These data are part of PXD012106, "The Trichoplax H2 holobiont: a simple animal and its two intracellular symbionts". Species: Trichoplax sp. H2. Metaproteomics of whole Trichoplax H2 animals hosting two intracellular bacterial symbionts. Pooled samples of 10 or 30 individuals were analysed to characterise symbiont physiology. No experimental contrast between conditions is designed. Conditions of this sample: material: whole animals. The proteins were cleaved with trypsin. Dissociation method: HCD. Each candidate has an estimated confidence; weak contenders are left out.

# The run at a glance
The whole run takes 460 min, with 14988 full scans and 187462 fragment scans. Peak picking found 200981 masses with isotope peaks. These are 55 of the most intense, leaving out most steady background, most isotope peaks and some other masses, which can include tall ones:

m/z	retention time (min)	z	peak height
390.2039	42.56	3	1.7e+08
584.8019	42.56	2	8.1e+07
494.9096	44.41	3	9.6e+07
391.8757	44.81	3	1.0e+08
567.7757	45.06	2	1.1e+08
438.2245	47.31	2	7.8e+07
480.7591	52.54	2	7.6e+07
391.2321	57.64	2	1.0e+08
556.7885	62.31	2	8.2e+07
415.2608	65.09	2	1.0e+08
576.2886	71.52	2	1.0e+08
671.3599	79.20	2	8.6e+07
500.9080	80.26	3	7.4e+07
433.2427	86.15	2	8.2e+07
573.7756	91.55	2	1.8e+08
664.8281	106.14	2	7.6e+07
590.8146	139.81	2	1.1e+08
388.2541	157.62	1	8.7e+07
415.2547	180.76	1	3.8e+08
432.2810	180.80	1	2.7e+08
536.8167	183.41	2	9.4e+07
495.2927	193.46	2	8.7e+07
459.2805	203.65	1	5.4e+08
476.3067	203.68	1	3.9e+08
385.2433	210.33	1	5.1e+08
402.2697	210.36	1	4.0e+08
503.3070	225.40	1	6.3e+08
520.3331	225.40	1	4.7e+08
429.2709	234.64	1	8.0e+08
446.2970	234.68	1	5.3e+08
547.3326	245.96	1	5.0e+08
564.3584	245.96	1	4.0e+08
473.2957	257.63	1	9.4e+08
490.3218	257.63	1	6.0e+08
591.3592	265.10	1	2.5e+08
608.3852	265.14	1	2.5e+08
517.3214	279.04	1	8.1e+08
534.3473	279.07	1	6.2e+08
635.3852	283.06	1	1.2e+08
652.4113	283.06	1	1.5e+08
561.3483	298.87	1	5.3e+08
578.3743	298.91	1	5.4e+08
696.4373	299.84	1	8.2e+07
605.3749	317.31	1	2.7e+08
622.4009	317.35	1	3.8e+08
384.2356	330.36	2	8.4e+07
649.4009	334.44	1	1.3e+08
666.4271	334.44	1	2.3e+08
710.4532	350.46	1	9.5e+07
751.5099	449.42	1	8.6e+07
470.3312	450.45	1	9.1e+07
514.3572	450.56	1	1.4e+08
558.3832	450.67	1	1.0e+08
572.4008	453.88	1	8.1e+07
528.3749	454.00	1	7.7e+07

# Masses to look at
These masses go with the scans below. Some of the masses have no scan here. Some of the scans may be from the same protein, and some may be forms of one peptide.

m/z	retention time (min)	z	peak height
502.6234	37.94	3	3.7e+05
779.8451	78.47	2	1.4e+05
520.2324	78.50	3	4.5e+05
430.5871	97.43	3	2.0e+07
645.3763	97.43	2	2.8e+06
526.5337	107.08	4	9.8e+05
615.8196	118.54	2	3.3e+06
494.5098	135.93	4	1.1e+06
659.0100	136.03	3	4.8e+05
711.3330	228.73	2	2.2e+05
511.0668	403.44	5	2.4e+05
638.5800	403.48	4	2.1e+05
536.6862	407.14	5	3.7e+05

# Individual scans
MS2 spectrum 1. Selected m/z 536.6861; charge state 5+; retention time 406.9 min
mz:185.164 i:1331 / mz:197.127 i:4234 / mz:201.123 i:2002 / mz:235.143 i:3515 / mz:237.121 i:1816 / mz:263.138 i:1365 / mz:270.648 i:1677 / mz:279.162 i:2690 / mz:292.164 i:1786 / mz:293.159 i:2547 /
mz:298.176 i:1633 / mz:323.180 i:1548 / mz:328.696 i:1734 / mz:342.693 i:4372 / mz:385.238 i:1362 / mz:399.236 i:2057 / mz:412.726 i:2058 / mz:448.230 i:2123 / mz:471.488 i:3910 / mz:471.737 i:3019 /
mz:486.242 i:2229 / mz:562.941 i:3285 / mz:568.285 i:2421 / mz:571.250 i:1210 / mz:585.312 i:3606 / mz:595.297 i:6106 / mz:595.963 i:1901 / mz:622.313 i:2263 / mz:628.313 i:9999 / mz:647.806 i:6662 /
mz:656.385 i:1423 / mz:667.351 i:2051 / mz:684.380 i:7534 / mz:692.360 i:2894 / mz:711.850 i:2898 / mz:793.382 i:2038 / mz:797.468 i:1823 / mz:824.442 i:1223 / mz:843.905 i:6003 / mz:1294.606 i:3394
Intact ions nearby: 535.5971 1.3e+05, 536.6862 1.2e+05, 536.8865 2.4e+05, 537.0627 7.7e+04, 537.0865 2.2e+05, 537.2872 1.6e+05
Suggested sequence: KGHYVVIPVTYKPDEETKFC[+57.0215]LR - very high, 99%
Protein: Calpain catalytic domain-containing protein (TRIADDRAFT_21543, B3RNL8, Trichoplax adhaerens)
Marked peaks: internal PV 197.127, internal VT 201.123, internal YV-CO 235.143, internal YV 263.138, internal YK 292.164, b5++ 293.159, internal PVT 298.176, b3+ 323.180, b6++ 342.693, b7++ 399.236, y6++ 412.726, y3+ 448.230, b4+ 486.242, y13+++ 562.941, b5-NH3+ 568.285, b5+ 585.312, y4+ 595.297, y14+++ 595.963, y15+++ 628.313, y10++ 647.806, a6+ 656.385, b6-NH3+ 667.351, b6+ 684.380, y11++ 711.850, y12++ 793.382, b7+ 797.468, y6+ 824.442, y13++ 843.905, y10+ 1294.606

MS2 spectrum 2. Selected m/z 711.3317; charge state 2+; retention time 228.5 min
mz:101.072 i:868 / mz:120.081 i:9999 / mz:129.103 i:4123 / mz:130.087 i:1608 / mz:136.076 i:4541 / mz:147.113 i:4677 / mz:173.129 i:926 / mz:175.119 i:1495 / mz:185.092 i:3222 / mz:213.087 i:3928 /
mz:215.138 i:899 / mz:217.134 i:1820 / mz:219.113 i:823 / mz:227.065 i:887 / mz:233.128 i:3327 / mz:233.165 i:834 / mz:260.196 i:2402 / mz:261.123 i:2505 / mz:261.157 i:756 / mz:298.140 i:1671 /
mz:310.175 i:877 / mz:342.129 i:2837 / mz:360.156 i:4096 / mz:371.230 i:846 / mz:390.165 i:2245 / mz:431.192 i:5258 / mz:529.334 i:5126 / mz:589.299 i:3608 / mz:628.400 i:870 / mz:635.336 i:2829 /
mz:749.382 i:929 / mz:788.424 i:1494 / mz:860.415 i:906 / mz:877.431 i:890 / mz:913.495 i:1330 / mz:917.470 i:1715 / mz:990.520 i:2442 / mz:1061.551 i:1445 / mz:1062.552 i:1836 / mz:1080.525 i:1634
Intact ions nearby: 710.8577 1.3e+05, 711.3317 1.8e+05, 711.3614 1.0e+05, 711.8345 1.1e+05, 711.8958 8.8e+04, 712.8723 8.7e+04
Suggested sequence: [+42.0106]-SDPYEC[+57.0215]VPTALK - very high, 99%
Protein: Protein FAM32A (TRIADDRAFT_51965, B3RLD2, Trichoplax adhaerens)
Marked peaks: y1-H2O+ 129.103, y1-NH3+ 130.087, Imm-Y 136.076, y1+ 147.113, b2-H2O+ 227.065, y2+ 260.196, b3+ 342.129, internal PYE 390.165, y5+ 529.334, y10++ 589.299, y6+ 628.400, y8+ 917.470

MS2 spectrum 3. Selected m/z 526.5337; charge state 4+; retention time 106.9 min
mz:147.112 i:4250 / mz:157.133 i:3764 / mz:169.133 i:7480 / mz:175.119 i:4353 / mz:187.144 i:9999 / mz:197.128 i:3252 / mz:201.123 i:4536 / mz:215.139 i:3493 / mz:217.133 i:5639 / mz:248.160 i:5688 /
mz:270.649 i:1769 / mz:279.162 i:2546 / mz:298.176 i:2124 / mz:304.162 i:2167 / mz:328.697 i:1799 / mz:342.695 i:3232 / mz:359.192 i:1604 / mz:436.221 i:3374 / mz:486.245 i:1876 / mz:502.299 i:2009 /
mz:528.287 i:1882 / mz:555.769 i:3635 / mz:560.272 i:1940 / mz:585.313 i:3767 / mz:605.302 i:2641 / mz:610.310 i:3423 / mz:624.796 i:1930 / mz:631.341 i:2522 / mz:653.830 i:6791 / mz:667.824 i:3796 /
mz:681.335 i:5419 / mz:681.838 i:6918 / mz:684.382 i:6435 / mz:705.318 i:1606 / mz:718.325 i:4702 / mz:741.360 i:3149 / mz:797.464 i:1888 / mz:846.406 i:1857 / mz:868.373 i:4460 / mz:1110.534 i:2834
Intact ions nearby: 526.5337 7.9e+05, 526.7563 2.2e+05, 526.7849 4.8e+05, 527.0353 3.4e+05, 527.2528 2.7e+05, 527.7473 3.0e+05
Against scan 1, this peptide measures about 576.29 Da lighter. Recurring here: scan 1's b4+, b5+, b6+, b6++ and b7+. Moved by the same mass, divided by the ion's charge: scan 1's y6+ to 248.160 (y2+ here), y10+ to 718.325 (y6+ here), y13++ to 555.769 (y9++ here), y15+++ to 436.221 (y11+++ here).
Suggested sequence: KGHYVVIPVTYKPDEETK - very high, 99%
Protein: Calpain catalytic domain-containing protein (TRIADDRAFT_21543, B3RNL8, Trichoplax adhaerens)
Marked peaks: y1+ 147.112, y2+ 248.160, internal PVT 298.176, b6++ 342.695, y3-H2O+ 359.192, y11+++ 436.221, b4+ 486.245, y9++ 555.769, b5+ 585.313, y10++ 605.302, y11++ 653.830, b6+ 684.382, y6+ 718.325, b7+ 797.464, y9+ 1110.534

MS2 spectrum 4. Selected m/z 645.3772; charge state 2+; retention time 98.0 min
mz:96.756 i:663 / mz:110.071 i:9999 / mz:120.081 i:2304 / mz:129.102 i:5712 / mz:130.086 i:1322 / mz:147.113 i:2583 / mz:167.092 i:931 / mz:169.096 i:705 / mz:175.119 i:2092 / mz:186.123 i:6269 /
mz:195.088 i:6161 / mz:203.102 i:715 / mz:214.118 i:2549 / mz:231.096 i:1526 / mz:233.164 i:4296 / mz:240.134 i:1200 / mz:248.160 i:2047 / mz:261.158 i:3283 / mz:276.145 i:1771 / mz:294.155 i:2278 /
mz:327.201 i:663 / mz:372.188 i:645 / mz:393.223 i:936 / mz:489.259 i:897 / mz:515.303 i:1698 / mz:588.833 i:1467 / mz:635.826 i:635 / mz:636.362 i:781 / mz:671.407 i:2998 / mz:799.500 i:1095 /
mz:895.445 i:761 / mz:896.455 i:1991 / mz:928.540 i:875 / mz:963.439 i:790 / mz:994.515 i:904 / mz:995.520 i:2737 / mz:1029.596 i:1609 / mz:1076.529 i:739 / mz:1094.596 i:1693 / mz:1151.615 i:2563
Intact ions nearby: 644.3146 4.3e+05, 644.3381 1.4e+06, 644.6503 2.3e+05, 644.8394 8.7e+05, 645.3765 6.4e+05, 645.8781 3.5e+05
Suggested sequence: IFTEKPINVTK - very high, 99%
Protein: Calpain catalytic domain-containing protein (TRIADDRAFT_21543, B3RNL8, Trichoplax adhaerens)
Marked peaks: Imm-F 120.081, y1-H2O+ 129.102, y1-NH3+ 130.086, y1+ 147.113, a2+ 233.164, y2+ 248.160, b2+ 261.158, y6-H2O++ 327.201, y9++ 515.303, y10++ 588.833, parent-H2O++ 636.362, y6+ 671.407, y7+ 799.500, y8+ 928.540, y9+ 1029.596

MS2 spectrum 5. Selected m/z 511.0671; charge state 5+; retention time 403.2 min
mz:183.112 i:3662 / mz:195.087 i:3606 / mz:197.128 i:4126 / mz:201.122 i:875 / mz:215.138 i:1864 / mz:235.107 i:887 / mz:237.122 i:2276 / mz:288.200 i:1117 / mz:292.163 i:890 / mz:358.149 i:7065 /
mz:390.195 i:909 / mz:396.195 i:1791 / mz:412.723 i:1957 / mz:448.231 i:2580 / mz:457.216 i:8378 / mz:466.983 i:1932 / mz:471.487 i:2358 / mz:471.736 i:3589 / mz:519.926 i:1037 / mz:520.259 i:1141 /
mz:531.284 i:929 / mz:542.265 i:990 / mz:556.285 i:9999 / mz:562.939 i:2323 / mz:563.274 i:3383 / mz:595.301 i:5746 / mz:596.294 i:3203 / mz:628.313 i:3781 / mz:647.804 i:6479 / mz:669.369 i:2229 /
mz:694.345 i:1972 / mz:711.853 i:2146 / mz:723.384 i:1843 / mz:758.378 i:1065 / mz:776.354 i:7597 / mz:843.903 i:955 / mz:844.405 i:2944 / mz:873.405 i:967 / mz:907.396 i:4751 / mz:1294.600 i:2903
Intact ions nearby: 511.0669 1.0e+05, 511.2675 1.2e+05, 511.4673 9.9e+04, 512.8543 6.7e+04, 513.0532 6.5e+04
Against scan 1, the neutral mass is about 128.10 Da lighter. The peaks in common include that scan's y4+, y6++, y10+, y10++, y11++, y13++, y13+++ and y15+++. Moved by the same mass: that scan's b3+ to 195.087 (b2+ here), b4+ to 358.149 (b3+ here), b5+ to 457.216 (b4+ here), b6+ to 556.285 (b5+ here), b7+ to 669.369 (b6+ here).
Suggested sequence: GHYVVIPVTYKPDEETKFC[+57.0215]LR - very high, 99%
Protein: Calpain catalytic domain-containing protein (TRIADDRAFT_21543, B3RNL8, Trichoplax adhaerens)
Marked peaks: internal VT-H2O 183.112, b2+ 195.087, internal PV 197.128, internal VT 201.122, y2+ 288.200, internal YK 292.163, b3+ 358.149, y6++ 412.723, y3+ 448.231, b4+ 457.216, b5+ 556.285, y13+++ 562.939, y13+++ M+1 563.274, y4+ 595.301, y15+++ 628.313, y10++ 647.804, b6+ 669.369, y11++ 711.853, y13++ 843.903, y10+ 1294.600

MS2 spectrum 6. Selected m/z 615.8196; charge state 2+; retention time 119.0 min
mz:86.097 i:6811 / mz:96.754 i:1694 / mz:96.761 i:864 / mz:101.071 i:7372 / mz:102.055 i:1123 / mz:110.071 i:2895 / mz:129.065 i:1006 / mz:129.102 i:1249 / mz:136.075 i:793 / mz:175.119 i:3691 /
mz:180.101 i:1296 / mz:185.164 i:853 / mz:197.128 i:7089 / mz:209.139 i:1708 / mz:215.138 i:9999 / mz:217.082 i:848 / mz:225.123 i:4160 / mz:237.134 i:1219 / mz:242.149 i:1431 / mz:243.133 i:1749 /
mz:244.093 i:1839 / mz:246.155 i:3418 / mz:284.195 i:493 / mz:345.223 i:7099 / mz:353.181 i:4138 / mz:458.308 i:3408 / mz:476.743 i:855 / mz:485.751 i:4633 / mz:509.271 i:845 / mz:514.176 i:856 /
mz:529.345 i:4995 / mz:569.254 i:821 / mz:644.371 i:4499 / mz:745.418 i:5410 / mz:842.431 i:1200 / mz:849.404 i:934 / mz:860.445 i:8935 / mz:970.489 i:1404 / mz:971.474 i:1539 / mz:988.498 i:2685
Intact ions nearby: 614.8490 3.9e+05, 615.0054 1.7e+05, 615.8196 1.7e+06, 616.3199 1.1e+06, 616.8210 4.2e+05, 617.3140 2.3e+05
Suggested sequence: ELQDTDAIVAR - very high, 99%
Protein: Thioredoxin domain-containing protein (TRIADDRAFT_60230, B3S7N1, Trichoplax adhaerens)
Marked peaks: Imm-L/I 86.097, Imm-Q 101.071, a1+ 102.055, y1+ 175.119, a2+ 215.138, internal DT 217.082, b2-H2O+ 225.123, internal LQ 242.149, b2+ 243.133, internal QD 244.093, y2+ 246.155, internal AIV 284.195, y3+ 345.223, b3-H2O+ 353.181, y4+ 458.308, y9-H2O++ 485.751, y5+ 529.345, b5-H2O+ 569.254, y6+ 644.371, y7+ 745.418, y8-H2O+ 842.431, y8+ 860.445, y9-H2O+ 970.489, y9-NH3+ 971.474, y9+ 988.498

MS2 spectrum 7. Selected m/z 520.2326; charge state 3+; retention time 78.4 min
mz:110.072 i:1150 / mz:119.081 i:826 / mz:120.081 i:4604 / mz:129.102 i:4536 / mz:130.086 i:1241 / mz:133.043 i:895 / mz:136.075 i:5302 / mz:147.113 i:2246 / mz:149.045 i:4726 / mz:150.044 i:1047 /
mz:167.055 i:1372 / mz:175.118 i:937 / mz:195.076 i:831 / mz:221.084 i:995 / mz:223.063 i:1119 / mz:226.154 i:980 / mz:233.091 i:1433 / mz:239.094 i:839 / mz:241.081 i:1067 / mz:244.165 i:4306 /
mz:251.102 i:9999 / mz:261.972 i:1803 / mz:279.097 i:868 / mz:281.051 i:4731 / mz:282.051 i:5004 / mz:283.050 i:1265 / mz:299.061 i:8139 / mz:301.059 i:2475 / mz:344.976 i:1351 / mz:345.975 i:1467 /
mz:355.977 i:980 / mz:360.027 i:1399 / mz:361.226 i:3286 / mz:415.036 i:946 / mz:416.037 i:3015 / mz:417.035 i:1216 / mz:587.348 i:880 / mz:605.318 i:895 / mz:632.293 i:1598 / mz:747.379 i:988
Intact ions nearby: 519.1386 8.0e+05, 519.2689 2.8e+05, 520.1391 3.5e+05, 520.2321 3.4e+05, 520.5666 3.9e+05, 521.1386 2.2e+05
Suggested sequence: DYQEEFC[+57.0215]NTKPK - high, 90%
Protein: Thioredoxin domain-containing protein (TRIADDRAFT_60230, B3S7N1, Trichoplax adhaerens)
Marked peaks: Imm-F 120.081, y1-H2O+ 129.102, y1-NH3+ 130.086, Imm-C(cam) 133.043, Imm-Y 136.075, y1+ 147.113, y2-H2O+ 226.154, y2+ 244.165, a2+ 251.102, b2+ 279.097, y5+ 587.348, y6+ 747.379

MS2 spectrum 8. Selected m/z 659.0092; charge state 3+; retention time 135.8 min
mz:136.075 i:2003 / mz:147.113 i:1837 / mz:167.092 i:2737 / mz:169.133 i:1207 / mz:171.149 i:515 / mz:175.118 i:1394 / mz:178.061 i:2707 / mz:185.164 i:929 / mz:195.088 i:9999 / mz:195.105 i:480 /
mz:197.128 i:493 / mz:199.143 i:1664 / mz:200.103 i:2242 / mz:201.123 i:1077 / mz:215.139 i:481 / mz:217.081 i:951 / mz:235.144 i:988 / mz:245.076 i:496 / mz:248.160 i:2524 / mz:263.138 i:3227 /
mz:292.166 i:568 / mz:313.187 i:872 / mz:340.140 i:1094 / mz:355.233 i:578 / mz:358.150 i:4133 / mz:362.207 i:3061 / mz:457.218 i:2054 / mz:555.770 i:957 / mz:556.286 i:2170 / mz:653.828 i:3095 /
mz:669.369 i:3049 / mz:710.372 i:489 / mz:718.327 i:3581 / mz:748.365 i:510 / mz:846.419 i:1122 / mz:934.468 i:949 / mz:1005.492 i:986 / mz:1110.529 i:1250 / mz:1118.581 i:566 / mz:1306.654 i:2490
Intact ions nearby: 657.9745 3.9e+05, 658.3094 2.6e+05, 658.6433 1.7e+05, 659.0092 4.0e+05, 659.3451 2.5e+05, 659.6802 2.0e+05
Against scan 3, this peptide measures about 128.10 Da lighter. Recurring here: that scan's y1+, y2+, y6+, y9+, y9++ and y11++. Shifted by that mass: that scan's b4+ to 358.150 (b3+ here), b5+ to 457.218 (b4+ here), b6+ to 556.286 (b5+ here), b7+ to 669.369 (b6+ here).
Suggested sequence: GHYVVIPVTYKPDEETK - very high, 99%
Protein: Calpain catalytic domain-containing protein (TRIADDRAFT_21543, B3RNL8, Trichoplax adhaerens)
Marked peaks: Imm-Y 136.075, y1+ 147.113, a2+ 167.092, internal PV-CO 169.133, internal VV-CO 171.149, b2+ 195.088, internal PV 197.128, internal VV 199.143, internal VT 201.123, internal DE-CO 217.081, internal YV-CO 235.144, internal DE 245.076, y2+ 248.160, internal YV 263.138, internal YK 292.166, b3-H2O+ 340.140, b3+ 358.150, internal YVV 362.207, b4+ 457.218, y9++ 555.770, b5+ 556.286, y11++ 653.828, b6+ 669.369, y12++ 710.372, y6+ 718.327, y7+ 846.419, y9+ 1110.529, y11+ 1306.654

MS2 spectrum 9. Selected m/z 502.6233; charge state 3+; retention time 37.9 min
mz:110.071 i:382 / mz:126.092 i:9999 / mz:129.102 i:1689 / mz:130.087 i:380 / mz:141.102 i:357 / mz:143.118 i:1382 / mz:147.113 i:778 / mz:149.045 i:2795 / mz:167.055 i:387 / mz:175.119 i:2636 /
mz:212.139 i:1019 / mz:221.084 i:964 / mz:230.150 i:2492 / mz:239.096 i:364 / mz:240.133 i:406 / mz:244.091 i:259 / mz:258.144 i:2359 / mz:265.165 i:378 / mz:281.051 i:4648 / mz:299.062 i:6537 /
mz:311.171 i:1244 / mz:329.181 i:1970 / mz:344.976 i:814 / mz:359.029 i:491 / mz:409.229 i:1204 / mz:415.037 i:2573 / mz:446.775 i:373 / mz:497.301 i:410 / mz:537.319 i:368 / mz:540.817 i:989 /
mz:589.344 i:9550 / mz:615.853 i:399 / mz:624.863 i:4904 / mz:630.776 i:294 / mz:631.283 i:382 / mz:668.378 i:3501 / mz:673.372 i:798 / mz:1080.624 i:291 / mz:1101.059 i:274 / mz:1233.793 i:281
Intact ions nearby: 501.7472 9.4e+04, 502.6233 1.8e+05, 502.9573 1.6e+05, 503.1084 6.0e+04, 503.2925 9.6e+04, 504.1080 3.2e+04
Suggested sequence: unassigned

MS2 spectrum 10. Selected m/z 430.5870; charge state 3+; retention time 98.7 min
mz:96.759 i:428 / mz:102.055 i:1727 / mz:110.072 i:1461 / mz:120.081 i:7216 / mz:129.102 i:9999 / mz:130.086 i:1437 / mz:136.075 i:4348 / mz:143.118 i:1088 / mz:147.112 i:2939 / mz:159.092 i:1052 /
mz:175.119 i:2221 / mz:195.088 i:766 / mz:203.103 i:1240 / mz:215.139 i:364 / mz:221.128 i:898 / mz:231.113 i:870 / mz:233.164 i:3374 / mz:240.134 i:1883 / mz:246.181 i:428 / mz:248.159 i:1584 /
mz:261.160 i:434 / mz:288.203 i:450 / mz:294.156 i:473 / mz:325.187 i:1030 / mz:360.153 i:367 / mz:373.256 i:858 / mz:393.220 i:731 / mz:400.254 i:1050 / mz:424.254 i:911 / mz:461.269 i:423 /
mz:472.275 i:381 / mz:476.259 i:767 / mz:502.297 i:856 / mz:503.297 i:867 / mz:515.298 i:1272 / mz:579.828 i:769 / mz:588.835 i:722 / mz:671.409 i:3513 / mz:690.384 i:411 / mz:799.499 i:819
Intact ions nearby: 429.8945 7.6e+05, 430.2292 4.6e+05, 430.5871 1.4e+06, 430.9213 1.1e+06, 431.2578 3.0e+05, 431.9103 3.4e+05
Same neutral mass as scan 4, at another charge. Shared peaks include scan 4's b2+, y1+, y2+, y6+, y7+, y9++ and y10++.
Suggested sequence: IFTEKPINVTK - very high, 99%
Protein: Calpain catalytic domain-containing protein (TRIADDRAFT_21543, B3RNL8, Trichoplax adhaerens)
Marked peaks: Imm-E 102.055, Imm-F 120.081, y1-H2O+ 129.102, y1-NH3+ 130.086, y1+ 147.112, a2+ 233.164, y2+ 248.159, b2+ 261.160, internal PIN 325.187, y7++ 400.254, internal PINV 424.254, y4+ 461.269, y9++ 515.298, y10-H2O++ 579.828, y10++ 588.835, y6+ 671.409, y7+ 799.499

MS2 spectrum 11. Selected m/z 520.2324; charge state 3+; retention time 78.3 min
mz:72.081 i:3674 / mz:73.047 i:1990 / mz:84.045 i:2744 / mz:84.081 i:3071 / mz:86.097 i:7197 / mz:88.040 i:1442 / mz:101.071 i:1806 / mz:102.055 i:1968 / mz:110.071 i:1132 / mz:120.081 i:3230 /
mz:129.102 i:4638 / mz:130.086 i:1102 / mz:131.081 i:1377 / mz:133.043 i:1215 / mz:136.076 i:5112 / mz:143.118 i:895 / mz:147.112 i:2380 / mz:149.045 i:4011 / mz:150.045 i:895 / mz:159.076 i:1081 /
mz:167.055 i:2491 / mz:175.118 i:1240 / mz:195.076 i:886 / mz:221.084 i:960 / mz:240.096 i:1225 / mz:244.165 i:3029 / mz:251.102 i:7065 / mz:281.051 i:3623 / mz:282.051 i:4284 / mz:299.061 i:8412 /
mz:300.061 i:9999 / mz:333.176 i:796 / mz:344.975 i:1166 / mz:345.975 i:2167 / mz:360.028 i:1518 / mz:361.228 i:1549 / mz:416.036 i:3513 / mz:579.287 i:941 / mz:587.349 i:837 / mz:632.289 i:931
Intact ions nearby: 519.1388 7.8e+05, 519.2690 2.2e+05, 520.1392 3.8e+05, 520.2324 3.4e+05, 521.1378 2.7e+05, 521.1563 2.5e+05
The same precursor as scan 7 and at about the same time. Recurring here: that scan's y1+, y2+ and y5+.
Suggested sequence: DYQEEFC[+57.0215]NTKPK - high, 90%
Protein: Thioredoxin domain-containing protein (TRIADDRAFT_60230, B3S7N1, Trichoplax adhaerens)
Marked peaks: Imm-E-H2O 84.045, Imm-K-NH3 84.081, a1+ 88.040, Imm-Q 101.071, Imm-E 102.055, Imm-F 120.081, y1-H2O+ 129.102, y1-NH3+ 130.086, Imm-C(cam) 133.043, Imm-Y 136.076, y1+ 147.112, y2+ 244.165, a2+ 251.102, y5+ 587.349, y10-NH3++ 632.289

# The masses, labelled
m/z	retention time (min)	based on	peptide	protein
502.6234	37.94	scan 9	not assigned	-
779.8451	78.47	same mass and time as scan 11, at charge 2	DYQEEFC[+57.0215]NTKPK	Thioredoxin domain-containing protein (B3S7N1)
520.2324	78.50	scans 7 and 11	DYQEEFC[+57.0215]NTKPK	Thioredoxin domain-containing protein (B3S7N1)
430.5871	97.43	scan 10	IFTEKPINVTK	Calpain catalytic domain-containing protein (B3RNL8)
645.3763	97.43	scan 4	IFTEKPINVTK	Calpain catalytic domain-containing protein (B3RNL8)
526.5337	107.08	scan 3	KGHYVVIPVTYKPDEETK	Calpain catalytic domain-containing protein (B3RNL8)
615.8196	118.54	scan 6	ELQDTDAIVAR	Thioredoxin domain-containing protein (B3S7N1)
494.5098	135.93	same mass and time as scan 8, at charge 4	GHYVVIPVTYKPDEETK	Calpain catalytic domain-containing protein (B3RNL8)
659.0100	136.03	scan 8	GHYVVIPVTYKPDEETK	Calpain catalytic domain-containing protein (B3RNL8)
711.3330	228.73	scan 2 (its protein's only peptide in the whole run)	[+42.0106]-SDPYEC[+57.0215]VPTALK	Protein FAM32A (B3RLD2) (rests on one peptide)
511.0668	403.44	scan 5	GHYVVIPVTYKPDEETKFC[+57.0215]LR	Calpain catalytic domain-containing protein (B3RNL8)
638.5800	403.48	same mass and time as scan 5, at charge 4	GHYVVIPVTYKPDEETKFC[+57.0215]LR	Calpain catalytic domain-containing protein (B3RNL8)
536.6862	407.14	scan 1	KGHYVVIPVTYKPDEETKFC[+57.0215]LR	Calpain catalytic domain-containing protein (B3RNL8)

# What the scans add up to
- Scans 1, 3, 4, 5, 8 and 10: 5 peptides of Calpain catalytic domain-containing protein (TRIADDRAFT_21543, B3RNL8, Trichoplax adhaerens). These scans cover residues 452-484 of its 484 residues.
- Scans 6, 7 and 11: 2 peptides of Thioredoxin domain-containing protein (TRIADDRAFT_60230, B3S7N1, Trichoplax adhaerens). These scans cover residues 14-25 and 42-52 of its 929 residues.